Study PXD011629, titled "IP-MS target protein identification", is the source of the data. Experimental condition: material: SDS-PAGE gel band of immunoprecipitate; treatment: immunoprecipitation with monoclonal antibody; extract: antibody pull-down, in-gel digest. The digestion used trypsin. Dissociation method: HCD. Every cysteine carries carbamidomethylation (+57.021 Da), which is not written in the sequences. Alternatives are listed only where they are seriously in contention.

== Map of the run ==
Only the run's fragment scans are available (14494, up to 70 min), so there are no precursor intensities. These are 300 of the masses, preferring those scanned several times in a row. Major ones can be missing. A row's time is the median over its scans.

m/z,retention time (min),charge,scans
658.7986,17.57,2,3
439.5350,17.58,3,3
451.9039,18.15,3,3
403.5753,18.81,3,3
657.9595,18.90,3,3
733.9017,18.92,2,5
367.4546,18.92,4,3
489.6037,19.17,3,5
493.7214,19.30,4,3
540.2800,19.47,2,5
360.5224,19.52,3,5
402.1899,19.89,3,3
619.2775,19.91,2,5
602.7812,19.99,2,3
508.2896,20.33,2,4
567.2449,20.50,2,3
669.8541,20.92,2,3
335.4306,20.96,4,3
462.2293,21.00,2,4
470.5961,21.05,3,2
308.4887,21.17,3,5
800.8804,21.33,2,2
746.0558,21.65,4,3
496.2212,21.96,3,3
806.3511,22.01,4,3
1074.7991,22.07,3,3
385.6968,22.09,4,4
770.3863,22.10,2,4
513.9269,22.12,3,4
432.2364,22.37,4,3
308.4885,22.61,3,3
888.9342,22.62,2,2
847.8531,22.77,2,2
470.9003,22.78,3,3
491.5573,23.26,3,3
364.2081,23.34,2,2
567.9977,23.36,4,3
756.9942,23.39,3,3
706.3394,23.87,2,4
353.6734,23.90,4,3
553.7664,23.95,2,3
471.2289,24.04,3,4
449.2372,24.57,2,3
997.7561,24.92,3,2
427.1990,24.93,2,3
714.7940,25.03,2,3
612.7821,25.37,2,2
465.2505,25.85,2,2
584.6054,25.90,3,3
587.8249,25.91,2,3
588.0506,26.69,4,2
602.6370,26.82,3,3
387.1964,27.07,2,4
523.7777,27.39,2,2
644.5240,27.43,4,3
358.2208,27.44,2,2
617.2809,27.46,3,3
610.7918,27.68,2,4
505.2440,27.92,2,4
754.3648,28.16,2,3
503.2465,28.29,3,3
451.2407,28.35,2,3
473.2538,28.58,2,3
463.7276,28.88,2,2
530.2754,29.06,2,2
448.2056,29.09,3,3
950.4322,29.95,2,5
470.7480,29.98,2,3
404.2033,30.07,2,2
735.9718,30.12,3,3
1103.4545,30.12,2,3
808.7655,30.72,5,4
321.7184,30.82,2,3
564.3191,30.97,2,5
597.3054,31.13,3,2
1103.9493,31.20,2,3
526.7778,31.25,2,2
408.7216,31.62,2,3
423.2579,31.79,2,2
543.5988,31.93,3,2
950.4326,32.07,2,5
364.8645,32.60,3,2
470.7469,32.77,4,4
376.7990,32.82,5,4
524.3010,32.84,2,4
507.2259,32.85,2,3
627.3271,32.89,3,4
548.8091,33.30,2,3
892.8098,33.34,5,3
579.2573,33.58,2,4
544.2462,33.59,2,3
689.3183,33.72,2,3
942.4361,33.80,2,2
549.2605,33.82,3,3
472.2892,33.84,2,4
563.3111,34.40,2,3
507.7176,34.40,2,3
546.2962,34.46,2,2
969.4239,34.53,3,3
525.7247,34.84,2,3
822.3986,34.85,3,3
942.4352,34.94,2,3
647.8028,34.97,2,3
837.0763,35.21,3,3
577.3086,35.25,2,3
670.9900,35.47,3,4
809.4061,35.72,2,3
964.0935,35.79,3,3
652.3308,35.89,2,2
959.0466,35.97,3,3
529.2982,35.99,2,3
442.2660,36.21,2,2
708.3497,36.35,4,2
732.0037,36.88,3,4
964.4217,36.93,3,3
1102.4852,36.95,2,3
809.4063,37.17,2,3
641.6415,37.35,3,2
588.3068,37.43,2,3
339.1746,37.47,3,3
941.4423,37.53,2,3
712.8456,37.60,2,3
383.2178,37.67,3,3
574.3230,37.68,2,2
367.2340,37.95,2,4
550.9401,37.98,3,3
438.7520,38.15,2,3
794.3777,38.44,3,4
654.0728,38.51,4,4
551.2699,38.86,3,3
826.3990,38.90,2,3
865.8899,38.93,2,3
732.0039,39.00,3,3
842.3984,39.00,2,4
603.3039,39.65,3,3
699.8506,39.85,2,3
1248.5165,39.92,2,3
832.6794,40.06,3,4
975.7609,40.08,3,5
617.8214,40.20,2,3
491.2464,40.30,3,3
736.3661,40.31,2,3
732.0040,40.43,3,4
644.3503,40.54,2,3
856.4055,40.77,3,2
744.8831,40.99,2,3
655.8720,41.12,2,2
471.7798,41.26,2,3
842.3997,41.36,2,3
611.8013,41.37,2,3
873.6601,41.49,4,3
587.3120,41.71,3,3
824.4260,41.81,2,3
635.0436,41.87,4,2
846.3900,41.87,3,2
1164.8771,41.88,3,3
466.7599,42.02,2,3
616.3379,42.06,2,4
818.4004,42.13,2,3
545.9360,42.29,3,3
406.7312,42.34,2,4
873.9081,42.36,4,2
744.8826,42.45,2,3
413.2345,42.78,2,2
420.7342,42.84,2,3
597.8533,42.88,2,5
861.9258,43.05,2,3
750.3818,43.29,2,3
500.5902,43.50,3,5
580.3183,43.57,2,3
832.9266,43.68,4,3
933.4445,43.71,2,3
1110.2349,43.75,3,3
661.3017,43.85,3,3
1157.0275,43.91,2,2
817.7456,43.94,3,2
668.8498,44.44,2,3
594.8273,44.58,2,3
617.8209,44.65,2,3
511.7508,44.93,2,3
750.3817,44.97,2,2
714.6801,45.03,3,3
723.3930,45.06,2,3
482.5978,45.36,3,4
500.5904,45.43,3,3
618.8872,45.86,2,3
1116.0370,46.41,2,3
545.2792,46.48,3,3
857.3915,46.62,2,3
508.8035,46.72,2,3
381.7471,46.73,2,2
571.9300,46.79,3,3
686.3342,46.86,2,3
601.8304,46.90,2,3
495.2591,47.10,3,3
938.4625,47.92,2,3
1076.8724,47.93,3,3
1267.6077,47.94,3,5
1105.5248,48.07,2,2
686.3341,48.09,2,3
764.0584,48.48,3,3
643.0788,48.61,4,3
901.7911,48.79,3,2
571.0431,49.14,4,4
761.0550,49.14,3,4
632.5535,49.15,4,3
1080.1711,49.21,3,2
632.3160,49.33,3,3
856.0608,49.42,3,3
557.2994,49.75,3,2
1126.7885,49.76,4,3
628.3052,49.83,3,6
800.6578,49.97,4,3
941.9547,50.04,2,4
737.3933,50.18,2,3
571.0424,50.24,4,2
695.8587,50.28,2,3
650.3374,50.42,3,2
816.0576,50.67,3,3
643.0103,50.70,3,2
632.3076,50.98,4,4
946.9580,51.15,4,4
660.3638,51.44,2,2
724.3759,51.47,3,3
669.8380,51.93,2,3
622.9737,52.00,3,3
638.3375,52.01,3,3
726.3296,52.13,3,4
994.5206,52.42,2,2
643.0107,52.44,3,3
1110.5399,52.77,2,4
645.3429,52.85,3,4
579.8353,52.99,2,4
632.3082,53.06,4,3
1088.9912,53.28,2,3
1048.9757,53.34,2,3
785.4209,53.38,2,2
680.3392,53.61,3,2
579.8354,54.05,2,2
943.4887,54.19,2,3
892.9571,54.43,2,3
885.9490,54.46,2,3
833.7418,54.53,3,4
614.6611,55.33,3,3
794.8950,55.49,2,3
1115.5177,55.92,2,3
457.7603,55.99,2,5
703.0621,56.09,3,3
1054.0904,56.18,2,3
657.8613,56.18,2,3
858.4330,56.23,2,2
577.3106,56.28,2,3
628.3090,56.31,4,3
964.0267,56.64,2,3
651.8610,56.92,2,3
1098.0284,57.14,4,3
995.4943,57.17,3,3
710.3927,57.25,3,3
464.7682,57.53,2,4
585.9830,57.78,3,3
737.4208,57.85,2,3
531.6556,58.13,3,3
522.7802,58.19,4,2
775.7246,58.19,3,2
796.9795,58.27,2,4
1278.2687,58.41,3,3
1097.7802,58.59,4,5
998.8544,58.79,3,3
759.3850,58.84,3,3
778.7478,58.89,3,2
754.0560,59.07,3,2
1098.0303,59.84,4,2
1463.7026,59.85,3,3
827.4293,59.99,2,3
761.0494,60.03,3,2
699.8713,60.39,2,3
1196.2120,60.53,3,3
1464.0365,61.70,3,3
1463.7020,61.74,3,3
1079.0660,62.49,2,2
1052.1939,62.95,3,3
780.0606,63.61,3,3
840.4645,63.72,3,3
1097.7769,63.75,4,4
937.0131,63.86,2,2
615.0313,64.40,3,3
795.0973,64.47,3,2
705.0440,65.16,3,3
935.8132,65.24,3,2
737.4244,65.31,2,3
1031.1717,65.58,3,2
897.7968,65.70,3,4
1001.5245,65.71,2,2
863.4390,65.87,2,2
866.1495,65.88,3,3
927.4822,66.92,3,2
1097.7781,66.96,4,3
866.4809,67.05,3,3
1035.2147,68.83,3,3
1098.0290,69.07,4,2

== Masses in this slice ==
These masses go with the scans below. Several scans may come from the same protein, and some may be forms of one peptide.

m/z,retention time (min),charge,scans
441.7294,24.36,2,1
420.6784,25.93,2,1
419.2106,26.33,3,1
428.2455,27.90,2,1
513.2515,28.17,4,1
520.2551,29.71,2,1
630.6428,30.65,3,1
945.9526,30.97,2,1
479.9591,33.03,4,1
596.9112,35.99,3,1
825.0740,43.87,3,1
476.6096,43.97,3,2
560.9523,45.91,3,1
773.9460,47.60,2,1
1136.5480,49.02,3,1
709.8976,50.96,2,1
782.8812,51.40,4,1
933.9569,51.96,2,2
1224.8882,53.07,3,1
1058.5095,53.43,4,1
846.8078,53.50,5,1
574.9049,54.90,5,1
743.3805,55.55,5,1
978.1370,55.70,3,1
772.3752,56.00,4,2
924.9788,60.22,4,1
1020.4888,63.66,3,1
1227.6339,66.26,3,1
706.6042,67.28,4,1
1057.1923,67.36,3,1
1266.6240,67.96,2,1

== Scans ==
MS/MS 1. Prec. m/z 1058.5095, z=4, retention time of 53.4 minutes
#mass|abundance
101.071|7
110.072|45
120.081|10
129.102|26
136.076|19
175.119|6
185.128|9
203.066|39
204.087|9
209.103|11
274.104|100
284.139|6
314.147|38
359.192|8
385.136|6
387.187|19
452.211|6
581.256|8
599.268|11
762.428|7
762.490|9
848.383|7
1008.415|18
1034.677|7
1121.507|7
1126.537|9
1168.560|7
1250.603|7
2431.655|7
Interpretation: SDALETLGFLNHYQM[+15.9949]KNPNGPYPYTLKLCFSTAQHAS at M+1
Confidence in the match: tentative, 55%
Also possible: another sequence or form [tentative, 45%]
Peak labels: 314.147 is y3, 848.383 is y8, 1008.415 is y9, 1121.507 is y10, 1126.537 is y20^2, 203.066 is b2, 274.104 is b3, 387.187 is b4, 599.268 is b6-18, 359.192 is a4, 185.128 is internal-AL, 209.103 is internal-HA, 101.071 is imm. Q, 110.072 is imm. H, 120.081 is imm. F, 136.076 is imm. Y

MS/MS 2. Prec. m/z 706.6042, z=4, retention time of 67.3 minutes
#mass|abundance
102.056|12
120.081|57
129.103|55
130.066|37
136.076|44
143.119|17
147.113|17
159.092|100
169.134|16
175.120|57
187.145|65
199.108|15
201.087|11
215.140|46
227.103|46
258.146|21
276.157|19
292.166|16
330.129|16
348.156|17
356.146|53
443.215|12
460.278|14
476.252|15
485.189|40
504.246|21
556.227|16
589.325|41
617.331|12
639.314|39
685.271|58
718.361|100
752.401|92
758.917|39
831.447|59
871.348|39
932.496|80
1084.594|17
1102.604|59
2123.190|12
Interpretation: YKEFAIPEEEAEWVGLTLEEAIEK
Confidence in the match: good, 90%
Peak labels: 147.113 is y1, 276.157 is y2, 460.278 is y4, 589.325 is y5, 718.361 is y6, 831.447 is y7, 932.496 is y8, 1102.604 is y10, 292.166 is b2, 639.314 is b5, 752.401 is b6, 129.103 is y1-18, 258.146 is y2-18, 130.066 is y2-17^2, 1084.594 is y10-18, 187.145 is internal-LT-28, 199.108 is internal-PE-28, 201.087 is internal-EA, 215.140 is internal-LT, 227.103 is internal-PE, 330.129 is internal-EEA, 348.156 is internal-EFA, 356.146 is internal-PEE, 443.215 is internal-LEEA, 476.252 is internal-KEFA, 485.189 is internal-PEEE, 556.227 is internal-PEEEA, 685.271 is internal-PEEEAE, 102.056 is imm. E, 120.081 is imm. F, 136.076 is imm. Y, 159.092 is imm. W

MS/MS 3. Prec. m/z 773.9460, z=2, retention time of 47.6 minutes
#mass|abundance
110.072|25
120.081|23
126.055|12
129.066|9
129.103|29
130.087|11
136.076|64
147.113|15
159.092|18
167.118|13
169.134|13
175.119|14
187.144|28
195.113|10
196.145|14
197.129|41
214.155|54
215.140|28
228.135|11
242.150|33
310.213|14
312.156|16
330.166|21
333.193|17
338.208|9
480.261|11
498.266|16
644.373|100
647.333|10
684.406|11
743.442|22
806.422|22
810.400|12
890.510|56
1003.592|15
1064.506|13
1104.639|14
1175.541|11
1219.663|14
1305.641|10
Interpretation: LTLDTIFVPNTGKK
Confidence in the match: firm, 99%
Peak labels: 147.113 is y1, 644.373 is y6, 743.442 is y7, 890.510 is y8, 1003.592 is y9, 1104.639 is y10, 1219.663 is y11, 215.140 is b2, 129.103 is y1-18, 130.087 is y1-17, 197.129 is b2-18, 310.213 is b3-18, 187.144 is a2, 312.156 is internal-TLD-18, 330.166 is internal-TLD, 498.266 is internal-PNTGK, 120.081 is imm. F
Further peaks fit a co-eluting peptide: QILQEEGPTAFWK, charge 2, m/z 773.90; its peaks: 242.150 is b2, 333.193 is y2, 480.261 is y3, 806.422 is y7, 1064.506 is y9, 1305.641 is y11

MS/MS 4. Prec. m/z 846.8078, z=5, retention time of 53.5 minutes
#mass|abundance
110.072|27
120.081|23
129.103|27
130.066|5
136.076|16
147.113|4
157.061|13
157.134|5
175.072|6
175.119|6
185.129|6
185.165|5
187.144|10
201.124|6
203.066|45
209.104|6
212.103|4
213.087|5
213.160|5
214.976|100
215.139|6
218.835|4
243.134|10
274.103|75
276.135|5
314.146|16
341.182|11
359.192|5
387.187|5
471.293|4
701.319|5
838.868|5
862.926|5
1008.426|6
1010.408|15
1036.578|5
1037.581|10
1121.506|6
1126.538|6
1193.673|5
Interpretation: SDALETLGFLNHYQM[+15.9949]KNPNGPYPYTLKLCFSTAQHAS
Confidence in the match: tentative, 60%
Also possible: another sequence or form [tentative, 40%]
Peak labels: 314.146 is y3, 701.319 is y7, 1008.426 is y9, 1121.506 is y10, 1126.538 is y20^2, 203.066 is b2, 274.103 is b3, 387.187 is b4, 175.072 is a2, 359.192 is a4, 157.134 is internal-AL-28, 185.129 is internal-AL, 187.144 is internal-TL-28, 209.104 is internal-HA, 212.103 is internal-NP, 215.139 is internal-TL, 243.134 is internal-LE, 110.072 is imm. H, 120.081 is imm. F, 136.076 is imm. Y

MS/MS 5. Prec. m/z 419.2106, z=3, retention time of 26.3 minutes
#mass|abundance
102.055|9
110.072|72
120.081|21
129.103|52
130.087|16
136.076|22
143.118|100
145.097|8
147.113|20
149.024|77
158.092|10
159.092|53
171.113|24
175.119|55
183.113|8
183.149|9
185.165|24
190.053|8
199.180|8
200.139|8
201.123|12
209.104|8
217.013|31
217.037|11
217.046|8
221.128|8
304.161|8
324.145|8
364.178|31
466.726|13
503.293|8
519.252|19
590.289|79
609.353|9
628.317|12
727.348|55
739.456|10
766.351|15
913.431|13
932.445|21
Interpretation: AVATWHANTER
Confidence in the match: firm, 99%
Peak labels: 175.119 is y1, 304.161 is y2, 519.252 is y4, 590.289 is y5, 727.348 is y6, 364.178 is y6^2, 913.431 is y7, 171.113 is b2, 158.092 is y1-17, 143.118 is a2, 628.317 is p^2, 209.104 is internal-HA, 324.145 is internal-WH, 102.055 is imm. E, 110.072 is imm. H, 159.092 is imm. W

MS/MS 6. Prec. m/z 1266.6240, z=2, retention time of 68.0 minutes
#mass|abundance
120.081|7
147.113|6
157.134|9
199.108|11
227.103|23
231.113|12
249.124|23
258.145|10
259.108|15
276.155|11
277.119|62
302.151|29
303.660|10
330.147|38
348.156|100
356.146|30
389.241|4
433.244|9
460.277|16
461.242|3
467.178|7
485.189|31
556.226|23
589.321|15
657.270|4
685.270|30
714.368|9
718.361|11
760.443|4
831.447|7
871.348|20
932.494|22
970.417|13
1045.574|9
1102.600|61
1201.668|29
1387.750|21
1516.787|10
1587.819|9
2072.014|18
Relative to scan 2, the neutral mass is about 291.15 Da lighter. The peaks in common include scan 2's y1, y2, y4, y5, y6, y7, y8 and y10. Moved by the same mass: scan 2's b5 to 348.156 (b3 here), b6 to 461.242 (b4 here).
Interpretation: EFAIPEEEAEWVGLTLEEAIEK
Confidence in the match: firm, 99%
Peak labels: 147.113 is y1, 276.155 is y2, 389.241 is y3, 460.277 is y4, 589.321 is y5, 718.361 is y6, 831.447 is y7, 932.494 is y8, 1045.574 is y9, 1102.600 is y10, 1201.668 is y11, 1387.750 is y12, 1516.787 is y13, 1587.819 is y14, 2072.014 is y18, 277.119 is b2, 348.156 is b3, 461.242 is b4, 258.145 is y2-18, 259.108 is b2-18, 330.147 is b3-18, 249.124 is a2, 433.244 is a4, 199.108 is internal-PE-28, 227.103 is internal-PE, 356.146 is internal-PEE, 485.189 is internal-PEEE, 556.226 is internal-PEEEA, 685.270 is internal-PEEEAE, 120.081 is imm. F

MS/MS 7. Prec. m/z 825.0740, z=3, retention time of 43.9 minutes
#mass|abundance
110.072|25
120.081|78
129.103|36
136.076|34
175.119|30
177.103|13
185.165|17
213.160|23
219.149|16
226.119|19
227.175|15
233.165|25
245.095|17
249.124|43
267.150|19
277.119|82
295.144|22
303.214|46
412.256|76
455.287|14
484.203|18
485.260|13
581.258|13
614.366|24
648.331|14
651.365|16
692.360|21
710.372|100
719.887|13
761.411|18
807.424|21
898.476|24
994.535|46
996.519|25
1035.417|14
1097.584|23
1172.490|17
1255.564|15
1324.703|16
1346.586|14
Interpretation: FELPM[+15.9949]GTTEQPPLPQQTQPPAK with a sodium ion in place of a proton (+21.982 Da) (unlocalised)
Confidence in the match: tentative, 40%
Also possible: another sequence or form [tentative, 60%]
Peak labels: 412.256 is y4, 994.535 is y9, 651.365 is y12^2, 277.119 is b2, 1172.490 is b10, 129.103 is y1-18, 249.124 is a2, 120.081 is imm. F

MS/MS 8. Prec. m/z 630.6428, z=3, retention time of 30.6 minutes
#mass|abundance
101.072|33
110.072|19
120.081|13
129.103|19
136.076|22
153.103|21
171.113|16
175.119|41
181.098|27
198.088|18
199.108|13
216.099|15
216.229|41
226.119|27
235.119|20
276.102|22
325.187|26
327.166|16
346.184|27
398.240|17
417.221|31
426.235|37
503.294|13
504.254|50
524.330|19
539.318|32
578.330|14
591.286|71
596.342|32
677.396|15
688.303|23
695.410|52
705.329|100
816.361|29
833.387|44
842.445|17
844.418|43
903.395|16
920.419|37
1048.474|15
Interpretation: TPQVIGVM[+15.9949]QSQNSSAGNR
Confidence in the match: firm, 99%
Peak labels: 175.119 is y1, 346.184 is y3, 417.221 is y4, 504.254 is y5, 591.286 is y6, 705.329 is y7, 833.387 is y8, 920.419 is y9, 1048.474 is y10, 199.108 is b2, 327.166 is b3, 426.235 is b4, 539.318 is b5, 596.342 is b6, 695.410 is b7, 842.445 is b8, 688.303 is y7-17, 816.361 is y8-17, 903.395 is y9-17, 181.098 is b2-18, 578.330 is b6-18, 677.396 is b7-18, 171.113 is a2, 398.240 is a4, 198.088 is internal-QS-18, 216.099 is internal-QS, 226.119 is internal-PQ, 276.102 is internal-M[+15.9949]Q, 325.187 is internal-PQV, 101.072 is imm. Q

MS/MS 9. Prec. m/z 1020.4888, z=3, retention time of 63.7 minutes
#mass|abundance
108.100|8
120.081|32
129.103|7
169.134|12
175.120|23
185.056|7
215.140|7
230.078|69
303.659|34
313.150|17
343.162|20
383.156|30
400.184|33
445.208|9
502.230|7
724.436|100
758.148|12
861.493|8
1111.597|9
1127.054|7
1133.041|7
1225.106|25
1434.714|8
Interpretation: DNLGFPVSDWLFSM[+15.9949]WHYSHPPLLER
Confidence in the match: good, 90%
Peak labels: 175.120 is y1, 724.436 is y6, 861.493 is y7, 1111.597 is y9, 230.078 is b2, 343.162 is b3, 400.184 is b4, 383.156 is b4-17, 502.230 is internal-SDWL, 120.081 is imm. F

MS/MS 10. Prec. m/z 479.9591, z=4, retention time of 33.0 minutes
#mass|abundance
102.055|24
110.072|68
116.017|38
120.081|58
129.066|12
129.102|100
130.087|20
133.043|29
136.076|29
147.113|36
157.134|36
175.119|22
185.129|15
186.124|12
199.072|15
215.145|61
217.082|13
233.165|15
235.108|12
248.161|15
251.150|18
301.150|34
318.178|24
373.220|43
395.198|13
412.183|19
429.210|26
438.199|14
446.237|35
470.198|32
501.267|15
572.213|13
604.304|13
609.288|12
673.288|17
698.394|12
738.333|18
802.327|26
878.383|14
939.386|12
Interpretation: KGDQCEFLHEYDM[+15.9949]TK
Confidence in the match: firm, 99%
Peak labels: 147.113 is y1, 248.161 is y2, 395.198 is y3, 673.288 is y5, 802.327 is y6, 939.386 is y7, 470.198 is y7^2, 186.124 is b2, 301.150 is b3, 429.210 is b4, 129.102 is y1-18, 130.087 is y1-17, 609.288 is y5-64, 738.333 is y6-64, 438.199 is y7-64^2, 412.183 is b4-17, 572.213 is b5-17, 251.150 is internal-LH, 102.055 is imm. E, 110.072 is imm. H, 120.081 is imm. F, 133.043 is imm. C(cam), 136.076 is imm. Y

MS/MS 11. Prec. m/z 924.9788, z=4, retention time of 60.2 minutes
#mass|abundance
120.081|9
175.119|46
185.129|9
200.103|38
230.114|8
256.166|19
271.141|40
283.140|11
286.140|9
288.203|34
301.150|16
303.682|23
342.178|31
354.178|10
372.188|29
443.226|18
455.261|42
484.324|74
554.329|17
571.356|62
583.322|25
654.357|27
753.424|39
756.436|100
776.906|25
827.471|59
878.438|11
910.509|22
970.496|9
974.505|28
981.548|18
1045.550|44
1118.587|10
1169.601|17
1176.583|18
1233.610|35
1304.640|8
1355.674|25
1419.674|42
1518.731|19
Interpretation: AQAALQAVNSVQSGNLALAASAAAVDAGMAM[+15.9949]AGQSPVLR
Confidence in the match: firm, 99%
Peak labels: 175.119 is y1, 288.203 is y2, 484.324 is y4, 571.356 is y5, 756.436 is y7, 827.471 is y8, 974.505 is y9, 1045.550 is y10, 1176.583 is y11, 1233.610 is y12, 1304.640 is y13, 1419.674 is y14, 1518.731 is y15, 200.103 is b2, 271.141 is b3, 342.178 is b4, 455.261 is b5, 583.322 is b6, 654.357 is b7, 753.424 is b8, 554.329 is y5-17, 910.509 is y9-64, 981.548 is y10-64, 1355.674 is y14-64, 185.129 is internal-AL, 230.114 is internal-AAS, 256.166 is internal-AAL, 283.140 is internal-VNS-18, 286.140 is internal-AVD, 301.150 is internal-VNS, 372.188 is internal-AVNS

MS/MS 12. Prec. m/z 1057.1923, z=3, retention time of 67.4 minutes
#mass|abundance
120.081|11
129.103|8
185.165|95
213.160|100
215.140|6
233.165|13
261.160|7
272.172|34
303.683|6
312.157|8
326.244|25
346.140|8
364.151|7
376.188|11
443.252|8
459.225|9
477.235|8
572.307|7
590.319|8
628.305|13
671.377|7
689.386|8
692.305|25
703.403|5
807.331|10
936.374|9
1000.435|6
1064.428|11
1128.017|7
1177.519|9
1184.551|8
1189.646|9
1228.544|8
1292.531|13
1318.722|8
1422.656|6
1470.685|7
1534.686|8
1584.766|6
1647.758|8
Interpretation: IVLFDTLLEEYSVLNKDIQEDSGM[+15.9949]EPR
Confidence in the match: firm, 99%
Peak labels: 272.172 is y2, 692.305 is y6, 807.331 is y7, 936.374 is y8, 1064.428 is y9, 1177.519 is y10, 1292.531 is y11, 1534.686 is y13, 1647.758 is y14, 1128.017 is y19^2, 1184.551 is y20^2, 1422.656 is y24^2, 213.160 is b2, 326.244 is b3, 689.386 is b6, 628.305 is y6-64, 1000.435 is y9-64, 1228.544 is y11-64, 1470.685 is y25-17^2, 671.377 is b6-18, 185.165 is a2, 215.140 is internal-TL, 233.165 is internal-LF-28, 261.160 is internal-LF, 346.140 is internal-FDT-18, 364.151 is internal-FDT, 376.188 is internal-LFD, 443.252 is internal-DTLL, 477.235 is internal-LFDT, 120.081 is imm. F

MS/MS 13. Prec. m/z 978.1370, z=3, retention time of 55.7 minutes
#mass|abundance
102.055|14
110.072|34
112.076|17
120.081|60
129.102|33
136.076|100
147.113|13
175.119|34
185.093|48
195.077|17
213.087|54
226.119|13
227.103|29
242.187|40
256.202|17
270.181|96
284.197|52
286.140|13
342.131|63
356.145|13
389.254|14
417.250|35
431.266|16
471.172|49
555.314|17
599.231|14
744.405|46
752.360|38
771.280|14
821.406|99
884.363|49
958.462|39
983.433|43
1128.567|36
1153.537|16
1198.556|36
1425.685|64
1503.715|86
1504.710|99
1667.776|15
Interpretation: DPEEQGDIVVALYPYDGIHPDDLSFK
Confidence in the match: firm, 99%
Peak labels: 147.113 is y1, 821.406 is y7, 958.462 is y8, 1128.567 is y10, 1503.715 is y13, 752.360 is y13^2, 213.087 is b2, 342.131 is b3, 471.172 is b4, 599.231 is b5, 771.280 is b7, 884.363 is b8, 983.433 is b9, 1153.537 is b11, 129.102 is y1-18, 195.077 is b2-18, 185.093 is a2, 227.103 is internal-PE, 270.181 is internal-VVA, 284.197 is internal-VAL, 286.140 is internal-GDI, 356.145 is internal-PEE, 102.055 is imm. E, 110.072 is imm. H, 120.081 is imm. F, 136.076 is imm. Y, 1504.710 is y13 isotope

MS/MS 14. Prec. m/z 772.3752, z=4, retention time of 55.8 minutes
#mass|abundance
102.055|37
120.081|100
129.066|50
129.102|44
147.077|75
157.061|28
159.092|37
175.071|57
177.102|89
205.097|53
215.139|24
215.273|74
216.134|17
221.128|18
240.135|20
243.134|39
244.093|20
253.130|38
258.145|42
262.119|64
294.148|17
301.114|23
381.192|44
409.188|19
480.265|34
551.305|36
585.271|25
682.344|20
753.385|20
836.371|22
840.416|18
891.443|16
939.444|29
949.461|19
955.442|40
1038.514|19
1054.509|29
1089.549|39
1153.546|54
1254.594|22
Interpretation: SSSGLLEWESKSDALETLGFLNHYQM[+15.9949]K
Confidence in the match: tentative, 60%
Also possible: another sequence or form [tentative, 40%]
Peak labels: 294.148 is y2, 585.271 is y4, 836.371 is y6, 949.461 is y7, 1153.546 is y9, 175.071 is b2, 129.102 is y1-18, 1089.549 is y9-64, 157.061 is b2-18, 244.093 is b3-18, 301.114 is b4-18, 147.077 is a2, 240.135 is internal-SGL-18, 258.145 is internal-SGL, 102.055 is imm. E, 120.081 is imm. F, 159.092 is imm. W

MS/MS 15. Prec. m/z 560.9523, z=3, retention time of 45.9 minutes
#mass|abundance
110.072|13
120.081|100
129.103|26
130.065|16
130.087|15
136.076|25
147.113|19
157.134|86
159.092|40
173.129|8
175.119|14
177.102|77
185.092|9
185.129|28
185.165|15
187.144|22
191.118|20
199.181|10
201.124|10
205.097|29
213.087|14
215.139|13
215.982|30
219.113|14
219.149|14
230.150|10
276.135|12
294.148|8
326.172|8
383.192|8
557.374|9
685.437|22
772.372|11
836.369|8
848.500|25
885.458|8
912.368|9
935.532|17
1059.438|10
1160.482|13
Interpretation: ALETLGFLNHYQM[+15.9949]K
Confidence in the match: fair, 70%
Also possible: another sequence or form [speculative, 30%]
Peak labels: 147.113 is y1, 294.148 is y2, 836.369 is y6, 185.129 is b2, 129.103 is y1-18, 130.087 is y1-17, 230.150 is y2-64, 772.372 is y6-64, 885.458 is y7-64, 157.134 is a2, 110.072 is imm. H, 120.081 is imm. F, 136.076 is imm. Y

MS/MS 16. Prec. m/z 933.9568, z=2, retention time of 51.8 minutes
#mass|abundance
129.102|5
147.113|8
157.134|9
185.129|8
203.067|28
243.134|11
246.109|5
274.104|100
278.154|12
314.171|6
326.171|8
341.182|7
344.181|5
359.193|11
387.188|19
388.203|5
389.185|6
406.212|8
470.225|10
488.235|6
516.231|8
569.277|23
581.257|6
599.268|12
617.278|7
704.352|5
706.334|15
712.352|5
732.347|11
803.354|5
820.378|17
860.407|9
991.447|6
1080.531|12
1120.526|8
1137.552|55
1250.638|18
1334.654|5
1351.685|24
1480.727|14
Interpretation: SDALETLGFLNHYQMK
Confidence in the match: firm, 99%
Peak labels: 147.113 is y1, 278.154 is y2, 406.212 is y3, 569.277 is y4, 706.334 is y5, 820.378 is y6, 1080.531 is y8, 1137.552 is y9, 1250.638 is y10, 1351.685 is y11, 1480.727 is y12, 203.067 is b2, 274.104 is b3, 387.188 is b4, 516.231 is b5, 617.278 is b6, 129.102 is y1-18, 388.203 is y3-18, 389.185 is y3-17, 803.354 is y6-17, 1120.526 is y9-17, 1334.654 is y11-17, 732.347 is y12-17^2, 599.268 is b6-18, 712.352 is b7-18, 246.109 is a3, 359.193 is a4, 488.235 is a5, 157.134 is internal-AL-28, 185.129 is internal-AL, 243.134 is internal-LE, 314.171 is internal-ALE, 326.171 is internal-LET-18, 344.181 is internal-LET

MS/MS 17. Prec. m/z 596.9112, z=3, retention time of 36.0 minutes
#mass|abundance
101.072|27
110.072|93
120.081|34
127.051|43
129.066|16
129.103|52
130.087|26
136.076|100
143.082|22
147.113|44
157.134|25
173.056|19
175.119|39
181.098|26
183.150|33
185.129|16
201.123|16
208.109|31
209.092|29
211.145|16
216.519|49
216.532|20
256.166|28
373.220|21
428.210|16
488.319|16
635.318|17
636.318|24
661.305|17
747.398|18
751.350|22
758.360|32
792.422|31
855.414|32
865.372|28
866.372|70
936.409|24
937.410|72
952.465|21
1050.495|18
Interpretation: GDQCEFLHEYDM[+15.9949]TK
Confidence in the match: tentative, 60%
Also possible: another sequence or form [tentative, 40%]
Peak labels: 147.113 is y1, 173.056 is b2, 129.103 is y1-18, 130.087 is y1-17, 101.072 is imm. Q, 110.072 is imm. H, 120.081 is imm. F, 136.076 is imm. Y
Further peaks fit a co-eluting peptide: AALADDFDTPR, charge 2, m/z 596.29; its peaks: 143.082 is b2, 175.119 is y1, 256.166 is b3, 373.220 is y3, 635.318 is y5, 865.372 is y7, 936.409 is y8

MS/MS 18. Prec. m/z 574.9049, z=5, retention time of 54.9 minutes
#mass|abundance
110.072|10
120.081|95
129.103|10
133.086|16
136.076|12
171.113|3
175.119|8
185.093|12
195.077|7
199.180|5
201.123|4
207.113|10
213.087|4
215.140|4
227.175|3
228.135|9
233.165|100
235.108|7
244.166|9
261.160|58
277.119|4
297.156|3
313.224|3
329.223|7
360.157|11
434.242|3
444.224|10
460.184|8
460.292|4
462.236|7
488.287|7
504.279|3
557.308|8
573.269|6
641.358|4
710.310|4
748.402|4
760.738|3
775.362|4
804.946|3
Interpretation: none found

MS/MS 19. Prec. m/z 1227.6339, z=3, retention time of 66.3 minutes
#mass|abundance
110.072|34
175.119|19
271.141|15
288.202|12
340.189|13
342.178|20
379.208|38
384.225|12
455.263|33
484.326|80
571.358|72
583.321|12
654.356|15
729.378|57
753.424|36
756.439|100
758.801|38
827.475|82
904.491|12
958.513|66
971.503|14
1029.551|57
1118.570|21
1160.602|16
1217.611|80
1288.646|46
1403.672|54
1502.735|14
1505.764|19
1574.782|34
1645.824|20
Against scan 11, this peptide measures about 16.01 Da lighter. Recurring here: that scan's b7, b8, y1, y2, y4, y5, y7 and y8. Shifted by that mass: scan 11's y9 to 958.513, y10 to 1029.551, y11 to 1160.602, y12 to 1217.611, y13 to 1288.646.
Interpretation: AQAALQAVNSVQSGNLALAASAAAVDAGMAMAGQSPVLR
Confidence in the match: firm, 99%
Peak labels: 175.119 is y1, 288.202 is y2, 484.326 is y4, 571.358 is y5, 756.439 is y7, 827.475 is y8, 958.513 is y9, 1029.551 is y10, 1160.602 is y11, 1217.611 is y12, 1288.646 is y13, 1403.672 is y14, 1502.735 is y15, 271.141 is b3, 342.178 is b4, 455.263 is b5, 583.321 is b6, 654.356 is b7, 753.424 is b8, 1505.764 is y32-17^2, 384.225 is internal-QAAL

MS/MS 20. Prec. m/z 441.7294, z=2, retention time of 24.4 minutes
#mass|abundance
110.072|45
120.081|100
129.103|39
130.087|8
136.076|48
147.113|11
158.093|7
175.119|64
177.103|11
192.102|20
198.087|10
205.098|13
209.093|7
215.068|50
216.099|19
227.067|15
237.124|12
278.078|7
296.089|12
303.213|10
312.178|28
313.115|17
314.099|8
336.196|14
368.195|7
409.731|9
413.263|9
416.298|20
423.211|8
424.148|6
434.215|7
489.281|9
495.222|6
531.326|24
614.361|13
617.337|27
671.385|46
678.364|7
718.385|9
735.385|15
Interpretation: FGM[+15.9949]DLKR
Confidence in the match: firm, 99%
Peak labels: 175.119 is y1, 303.213 is y2, 416.298 is y3, 531.326 is y4, 678.364 is y5, 735.385 is y6, 368.195 is y6^2, 205.098 is b2, 158.093 is y1-17, 614.361 is y5-64, 671.385 is y6-64, 336.196 is y6-64^2, 177.103 is a2, 409.731 is p-64^2, 120.081 is imm. F

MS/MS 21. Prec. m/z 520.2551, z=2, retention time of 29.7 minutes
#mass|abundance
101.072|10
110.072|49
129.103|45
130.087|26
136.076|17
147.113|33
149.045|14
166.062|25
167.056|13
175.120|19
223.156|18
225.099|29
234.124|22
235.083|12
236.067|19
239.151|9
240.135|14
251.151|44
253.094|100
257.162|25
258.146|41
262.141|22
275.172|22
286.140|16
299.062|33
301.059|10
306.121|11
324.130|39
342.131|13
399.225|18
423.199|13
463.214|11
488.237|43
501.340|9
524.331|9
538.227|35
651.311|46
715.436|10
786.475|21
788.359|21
Interpretation: none found

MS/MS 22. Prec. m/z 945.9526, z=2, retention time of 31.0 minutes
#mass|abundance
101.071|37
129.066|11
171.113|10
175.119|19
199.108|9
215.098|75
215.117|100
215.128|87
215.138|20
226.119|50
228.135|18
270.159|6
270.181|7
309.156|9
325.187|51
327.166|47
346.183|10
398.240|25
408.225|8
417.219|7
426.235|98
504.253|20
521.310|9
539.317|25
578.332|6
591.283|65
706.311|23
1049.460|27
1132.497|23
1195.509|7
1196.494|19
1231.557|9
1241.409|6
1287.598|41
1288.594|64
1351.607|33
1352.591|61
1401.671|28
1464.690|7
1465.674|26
Against scan 8, the neutral mass is about 0.98 Da heavier. The peaks in common include that scan's b3, b4, b5, y1, y3, y4, y5 and y6. Moved by the same mass: that scan's y7 to 706.311, y10 to 1049.460.
Interpretation: TPQVIGVM[+15.9949]QSQN[+0.9840]SSAGNR
Confidence in the match: firm, 99%
Peak labels: 175.119 is y1, 346.183 is y3, 417.219 is y4, 504.253 is y5, 591.283 is y6, 706.311 is y7, 1049.460 is y10, 1196.494 is y11, 1352.591 is y13, 1465.674 is y14, 199.108 is b2, 327.166 is b3, 426.235 is b4, 539.317 is b5, 1132.497 is y11-64, 1288.594 is y13-64, 1401.671 is y14-64, 309.156 is b3-18, 408.225 is b4-18, 521.310 is b5-18, 578.332 is b6-18, 171.113 is a2, 398.240 is a4, 129.066 is internal-AG, 226.119 is internal-PQ, 228.135 is internal-QV, 270.181 is internal-VIG, 325.187 is internal-PQV, 101.071 is imm. Q

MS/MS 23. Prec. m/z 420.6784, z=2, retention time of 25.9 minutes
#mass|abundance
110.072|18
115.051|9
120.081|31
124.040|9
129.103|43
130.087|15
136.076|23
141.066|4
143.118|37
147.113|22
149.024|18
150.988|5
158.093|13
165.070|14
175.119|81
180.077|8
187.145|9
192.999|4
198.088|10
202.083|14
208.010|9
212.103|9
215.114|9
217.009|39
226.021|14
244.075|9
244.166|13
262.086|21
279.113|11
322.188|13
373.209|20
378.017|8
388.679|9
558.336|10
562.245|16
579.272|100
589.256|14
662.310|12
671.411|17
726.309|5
Interpretation: GGM[+15.9949]CPFR
Confidence in the match: good, 90%
Peak labels: 175.119 is y1, 322.188 is y2, 579.272 is y4, 726.309 is y5, 115.051 is b2, 262.086 is b3, 158.093 is y1-17, 562.245 is y4-17, 662.310 is y5-64, 198.088 is b3-64, 244.075 is b3-18, 388.679 is p-64^2, 120.081 is imm. F

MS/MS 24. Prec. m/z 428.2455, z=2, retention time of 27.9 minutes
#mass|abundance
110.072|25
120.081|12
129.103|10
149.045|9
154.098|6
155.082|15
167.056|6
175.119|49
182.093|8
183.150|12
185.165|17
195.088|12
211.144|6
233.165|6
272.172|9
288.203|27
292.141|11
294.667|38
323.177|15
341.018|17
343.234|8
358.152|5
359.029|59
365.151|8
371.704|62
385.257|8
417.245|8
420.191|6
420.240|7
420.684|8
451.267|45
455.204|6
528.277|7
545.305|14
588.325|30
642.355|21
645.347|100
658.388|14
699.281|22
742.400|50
Interpretation: LPGHYLR
Confidence in the match: firm, 99%
Peak labels: 175.119 is y1, 288.203 is y2, 451.267 is y3, 588.325 is y4, 294.667 is y4^2, 645.347 is y5, 323.177 is y5^2, 742.400 is y6, 371.704 is y6^2, 211.144 is b2, 183.150 is a2, 155.082 is internal-PG, 195.088 is internal-GH, 292.141 is internal-PGH, 358.152 is internal-GHY, 455.204 is internal-PGHY, 110.072 is imm. H

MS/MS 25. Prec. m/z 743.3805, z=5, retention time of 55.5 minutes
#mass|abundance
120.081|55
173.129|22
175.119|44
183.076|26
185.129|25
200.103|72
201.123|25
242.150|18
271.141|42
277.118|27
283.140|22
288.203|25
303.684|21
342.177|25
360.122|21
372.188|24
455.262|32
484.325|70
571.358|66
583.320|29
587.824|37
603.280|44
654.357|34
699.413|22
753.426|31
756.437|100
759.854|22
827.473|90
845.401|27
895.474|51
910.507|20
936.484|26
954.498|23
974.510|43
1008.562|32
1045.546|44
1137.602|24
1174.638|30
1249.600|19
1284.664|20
Compared with scan 11, the neutral mass is about 15.98 Da heavier. Shared peaks include that scan's y1, y2, y4, y5, y7, y8, y9 and y10. Shifted by that mass: scan 11's y12 to 1249.600.
Interpretation: AQAALQAVNSVQSGNLALAASAAAVDAGM[+15.9949]AM[+15.9949]AGQSPVLR
Confidence in the match: firm, 99%
Peak labels: 175.119 is y1, 288.203 is y2, 484.325 is y4, 571.358 is y5, 699.413 is y6, 756.437 is y7, 827.473 is y8, 974.510 is y9, 1045.546 is y10, 1249.600 is y12, 200.103 is b2, 271.141 is b3, 342.177 is b4, 455.262 is b5, 583.320 is b6, 654.357 is b7, 753.426 is b8, 954.498 is b10, 910.507 is y9-64, 183.076 is b2-17, 936.484 is b10-18, 185.129 is internal-AL, 242.150 is internal-LQ, 372.188 is internal-AVNS
Further peaks fit a co-eluting peptide: VTFELTYEELLK, charge 2, m/z 742.90; its peaks: 201.123 is b2, 895.474 is y7, 1008.562 is y8, 1137.602 is y9, 1284.664 is y10

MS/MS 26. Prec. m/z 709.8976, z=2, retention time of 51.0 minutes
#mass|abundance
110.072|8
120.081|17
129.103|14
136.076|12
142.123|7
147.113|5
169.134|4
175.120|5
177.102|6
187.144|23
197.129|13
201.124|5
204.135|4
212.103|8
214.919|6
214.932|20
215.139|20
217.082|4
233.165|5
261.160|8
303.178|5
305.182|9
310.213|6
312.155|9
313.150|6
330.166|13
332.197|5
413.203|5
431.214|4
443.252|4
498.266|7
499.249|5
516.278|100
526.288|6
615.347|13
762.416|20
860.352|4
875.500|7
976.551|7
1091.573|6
Relative to scan 3, this peptide measures about 128.10 Da lighter. The peaks in common include that scan's b2 and y1. Moved by the same mass: that scan's y6 to 516.278 (y5 here), y7 to 615.347 (y6 here), y8 to 762.416 (y7 here), y9 to 875.500 (y8 here), y10 to 976.551 (y9 here).
Interpretation: LTLDTIFVPNTGK
Confidence in the match: firm, 99%
Peak labels: 147.113 is y1, 204.135 is y2, 305.182 is y3, 516.278 is y5, 615.347 is y6, 762.416 is y7, 875.500 is y8, 976.551 is y9, 1091.573 is y10, 215.139 is b2, 443.252 is b4, 129.103 is y1-18, 498.266 is y5-18, 499.249 is y5-17, 197.129 is b2-18, 310.213 is b3-18, 526.288 is b5-18, 187.144 is a2, 212.103 is internal-PN, 217.082 is internal-DT, 233.165 is internal-IF-28, 261.160 is internal-IF, 312.155 is internal-TLD-18, 313.150 is internal-PNT, 330.166 is internal-TLD, 431.214 is internal-TLDT, 120.081 is imm. F

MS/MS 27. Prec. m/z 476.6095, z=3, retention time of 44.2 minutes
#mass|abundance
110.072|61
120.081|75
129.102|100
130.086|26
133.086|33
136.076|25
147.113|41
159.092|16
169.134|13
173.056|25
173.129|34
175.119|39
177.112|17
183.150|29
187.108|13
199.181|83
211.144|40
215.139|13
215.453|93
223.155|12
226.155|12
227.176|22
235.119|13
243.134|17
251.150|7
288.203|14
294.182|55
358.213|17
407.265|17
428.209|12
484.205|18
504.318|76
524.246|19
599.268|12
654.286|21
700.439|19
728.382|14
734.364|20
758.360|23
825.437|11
Interpretation: LLEEKDPVPLFK
Confidence in the match: firm, 99%
Peak labels: 147.113 is y1, 294.182 is y2, 407.265 is y3, 504.318 is y4, 700.439 is y6, 227.176 is b2, 728.382 is b6, 825.437 is b7, 129.102 is y1-18, 130.086 is y1-17, 199.181 is a2, 358.213 is internal-PLF, 120.081 is imm. F

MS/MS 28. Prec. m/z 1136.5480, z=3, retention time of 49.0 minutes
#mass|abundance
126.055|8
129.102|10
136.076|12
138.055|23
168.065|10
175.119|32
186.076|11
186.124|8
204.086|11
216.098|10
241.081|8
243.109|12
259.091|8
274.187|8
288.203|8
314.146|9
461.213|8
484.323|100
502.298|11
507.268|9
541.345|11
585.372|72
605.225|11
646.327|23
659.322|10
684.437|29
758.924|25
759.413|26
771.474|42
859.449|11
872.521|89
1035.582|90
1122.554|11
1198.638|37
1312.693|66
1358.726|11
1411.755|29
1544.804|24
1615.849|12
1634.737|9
Interpretation: GKNQAFIEMNTEEAANTM[+15.9949]VNYYTSVTPVLR
Confidence in the match: fair, 70%
Also possible: GKNQAFIEM[+15.9949]NTEEAANTMVNYYTSVTPVLR [speculative, 25%]
Peak labels, assuming the first: 175.119 is y1, 288.203 is y2, 484.323 is y4, 585.372 is y5, 684.437 is y6, 771.474 is y7, 872.521 is y8, 1035.582 is y9, 1198.638 is y10, 1312.693 is y11, 1411.755 is y12, 186.124 is b2, 646.327 is b6, 759.413 is b7, 1634.737 is b15, 216.098 is internal-NT, 241.081 is internal-EE-18, 243.109 is internal-NQ, 259.091 is internal-EE, 314.146 is internal-NQA, 461.213 is internal-NQAF, 136.076 is imm. Y

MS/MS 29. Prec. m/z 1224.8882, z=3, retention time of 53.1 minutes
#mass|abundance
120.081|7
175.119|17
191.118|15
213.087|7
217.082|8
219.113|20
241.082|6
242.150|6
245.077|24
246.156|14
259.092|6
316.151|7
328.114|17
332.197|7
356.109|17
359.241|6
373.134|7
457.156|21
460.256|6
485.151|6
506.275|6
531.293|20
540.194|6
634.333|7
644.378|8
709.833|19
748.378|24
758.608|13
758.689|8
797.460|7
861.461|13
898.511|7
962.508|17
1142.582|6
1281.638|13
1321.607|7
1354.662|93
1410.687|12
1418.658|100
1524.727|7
Interpretation: AFLQAILEHEEENEEEDEVPDDETLNQM[+15.9949]IAR
Confidence in the match: firm, 99%
Peak labels: 175.119 is y1, 246.156 is y2, 359.241 is y3, 506.275 is y4, 634.333 is y5, 748.378 is y6, 861.461 is y7, 962.508 is y8, 1321.607 is y11, 1418.658 is y12, 709.833 is y12^2, 219.113 is b2, 332.197 is b3, 460.256 is b4, 531.293 is b5, 644.378 is b6, 1281.638 is b11, 1410.687 is b12, 1524.727 is b13, 797.460 is y7-64, 898.511 is y8-64, 1142.582 is y10-64, 1354.662 is y12-64, 191.118 is a2, 213.087 is internal-PD, 217.082 is internal-ED-28, 241.082 is internal-EE-18, 242.150 is internal-LQ, 245.077 is internal-ED, 259.092 is internal-EE, 328.114 is internal-PDD, 373.134 is internal-EEN, 457.156 is internal-PDDE, 120.081 is imm. F

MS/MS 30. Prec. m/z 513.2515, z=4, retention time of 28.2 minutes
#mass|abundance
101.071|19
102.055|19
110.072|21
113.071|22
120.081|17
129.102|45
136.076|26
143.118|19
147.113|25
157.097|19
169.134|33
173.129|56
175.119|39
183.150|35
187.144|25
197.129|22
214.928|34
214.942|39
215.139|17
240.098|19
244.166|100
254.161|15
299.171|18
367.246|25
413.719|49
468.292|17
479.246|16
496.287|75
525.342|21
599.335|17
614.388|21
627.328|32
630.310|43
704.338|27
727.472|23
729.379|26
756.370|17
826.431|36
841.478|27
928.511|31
Interpretation: RPLEMEQQQAYRPEM[+15.9949]K
Confidence in the match: good, 90%
Peak labels: 147.113 is y1, 254.161 is b2, 367.246 is b3, 496.287 is b4, 627.328 is b5, 756.370 is b6, 129.102 is y1-18, 175.119 is b3-18^2, 468.292 is a4, 599.335 is a5, 101.071 is imm. Q, 102.055 is imm. E, 136.076 is imm. Y
Further peaks fit a co-eluting peptide: VAQILKEPK, charge 2, m/z 513.32; its peaks: 244.166 is y2, 299.171 is b3, 525.342 is b5, 614.388 is y5, 727.472 is y6

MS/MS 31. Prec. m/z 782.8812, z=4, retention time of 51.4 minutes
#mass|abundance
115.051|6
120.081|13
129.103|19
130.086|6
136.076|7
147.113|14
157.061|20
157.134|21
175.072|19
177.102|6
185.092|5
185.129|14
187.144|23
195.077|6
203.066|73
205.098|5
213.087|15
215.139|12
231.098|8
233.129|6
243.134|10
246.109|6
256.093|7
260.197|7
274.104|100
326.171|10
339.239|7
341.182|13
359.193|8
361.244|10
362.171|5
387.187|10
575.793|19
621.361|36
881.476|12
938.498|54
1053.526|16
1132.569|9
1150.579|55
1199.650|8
Relative to scan 16, this peptide measures about 1261.60 Da heavier. Recurring here: scan 16's b2, b3, b4 and y1.
Interpretation: SDALETLGFLNHYQM[+15.9949]KNPN[+0.9840]GPYPYTLK
Confidence in the match: good, 90%
Peak labels: 147.113 is y1, 260.197 is y2, 361.244 is y3, 621.361 is y5, 881.476 is y7, 938.498 is y8, 1053.526 is y9, 1150.579 is y10, 575.793 is y10^2, 203.066 is b2, 274.104 is b3, 387.187 is b4, 129.103 is y1-18, 130.086 is y1-17, 1132.569 is y10-18, 256.093 is b3-18, 175.072 is a2, 246.109 is a3, 359.193 is a4, 157.134 is internal-AL-28, 177.102 is internal-GF-28, 185.092 is internal-PN[+0.9840]-28, 185.129 is internal-AL, 187.144 is internal-TL-28, 205.098 is internal-GF, 213.087 is internal-PN[+0.9840], 215.139 is internal-TL, 231.098 is internal-ET, 243.134 is internal-LE, 362.171 is internal-PYT, 120.081 is imm. F, 136.076 is imm. Y

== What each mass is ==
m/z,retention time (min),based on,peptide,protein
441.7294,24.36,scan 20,FGM[+15.9949]DLKR,MRPL28
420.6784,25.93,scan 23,GGM[+15.9949]CPFR,CPSF4
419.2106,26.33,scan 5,AVATWHANTER,SMARCA2
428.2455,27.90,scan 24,LPGHYLR,MRPL28
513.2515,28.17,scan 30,RPLEMEQQQAYRPEM[+15.9949]K,HNRNPUL1
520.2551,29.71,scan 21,unlabelled,-
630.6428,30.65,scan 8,TPQVIGVM[+15.9949]QSQNSSAGNR,CPSF4
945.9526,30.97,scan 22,TPQVIGVM[+15.9949]QSQN[+0.9840]SSAGNR,CPSF4
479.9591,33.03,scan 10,KGDQCEFLHEYDM[+15.9949]TK,CPSF4
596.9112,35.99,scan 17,GDQCEFLHEYDM[+15.9949]TK (uncertain),"CPSF4, if the peptide is right"
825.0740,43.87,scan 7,FELPM[+15.9949]GTTEQPPLPQQTQPPAK with a sodium ion in place of a proton (+21.982 Da) (unlocalised) (only a guess),"CPSF4, if the peptide is right"
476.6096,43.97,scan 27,LLEEKDPVPLFK,MRPL28
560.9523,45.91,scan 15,ALETLGFLNHYQM[+15.9949]K (uncertain),"HNRNPL, if the peptide is right"
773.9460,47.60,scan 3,LTLDTIFVPNTGKK,VDAC3
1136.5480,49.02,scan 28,GKNQAFIEMNTEEAANTM[+15.9949]VNYYTSVTPVLR (site uncertain),PTBP1
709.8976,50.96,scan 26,LTLDTIFVPNTGK,VDAC3
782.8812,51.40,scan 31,SDALETLGFLNHYQM[+15.9949]KNPN[+0.9840]GPYPYTLK,HNRNPL
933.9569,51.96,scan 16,SDALETLGFLNHYQMK,HNRNPL
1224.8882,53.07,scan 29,AFLQAILEHEEENEEEDEVPDDETLNQM[+15.9949]IAR,SMARCA2
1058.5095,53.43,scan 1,SDALETLGFLNHYQM[+15.9949]KNPNGPYPYTLKLCFSTAQHAS at M+1 (uncertain),"HNRNPL, if the peptide is right"
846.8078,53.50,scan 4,SDALETLGFLNHYQM[+15.9949]KNPNGPYPYTLKLCFSTAQHAS (uncertain),"HNRNPL, if the peptide is right"
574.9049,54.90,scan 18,unlabelled,-
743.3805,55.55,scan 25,AQAALQAVNSVQSGNLALAASAAAVDAGM[+15.9949]AM[+15.9949]AGQSPVLR,PTBP1
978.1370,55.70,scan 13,DPEEQGDIVVALYPYDGIHPDDLSFK,LYN
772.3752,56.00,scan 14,SSSGLLEWESKSDALETLGFLNHYQM[+15.9949]K (uncertain),"HNRNPL, if the peptide is right"
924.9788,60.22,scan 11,AQAALQAVNSVQSGNLALAASAAAVDAGMAM[+15.9949]AGQSPVLR,PTBP1
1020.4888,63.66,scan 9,DNLGFPVSDWLFSM[+15.9949]WHYSHPPLLER,ZMPSTE24
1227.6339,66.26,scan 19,AQAALQAVNSVQSGNLALAASAAAVDAGMAMAGQSPVLR,PTBP1
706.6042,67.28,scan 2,YKEFAIPEEEAEWVGLTLEEAIEK,MRPL28
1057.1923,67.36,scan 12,IVLFDTLLEEYSVLNKDIQEDSGM[+15.9949]EPR,ZMPSTE24
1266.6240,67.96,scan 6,EFAIPEEEAEWVGLTLEEAIEK,MRPL28

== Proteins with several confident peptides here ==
- Scans 2, 6, 20, 24 and 27: 5 peptides of Large ribosomal subunit protein bL28m (MRPL28, Q13084, Homo sapiens). These scans cover residues 24-30, 157-163, 191-214 and 217-228 of its 256 residues.
- Scans 3 and 26: 2 peptides of Non-selective voltage-gated ion channel VDAC3 (VDAC3, Q9Y277, Homo sapiens). These scans cover residues 97-110 of its 283 residues.
- Scans 5 and 29: 2 peptides of SWI/SNF-related matrix-associated actin-dependent regulator of chromatin subfamily A member 2 (SMARCA2, P51531, Homo sapiens). These scans cover residues 479-489 and 1215-1245 of its 1590 residues.
- Scans 8, 10, 22 and 23: 3 peptides of Cleavage and polyadenylation specificity factor subunit 4 (CPSF4, O95639, Homo sapiens). These scans cover residues 52-58, 78-92 and 218-235 of its 269 residues. Scans 7 and 17 may belong here too.
- Scans 9 and 12: 2 peptides of CAAX prenyl protease 1 homolog (ZMPSTE24, O75844, Homo sapiens). These scans cover residues 277-303 and 441-465 of its 475 residues.
- Scans 11, 19, 25 and 28: 2 peptides of Polypyrimidine tract-binding protein 1 (PTBP1, P26599, Homo sapiens). These scans cover residues 93-122 and 147-185 of its 557 residues.
- Scans 16 and 31: 2 peptides of Heterogeneous nuclear ribonucleoprotein L (HNRNPL, P14866, Homo sapiens). These scans cover residues 553-579 of its 589 residues. Scans 1, 4, 14 and 15 may belong here too.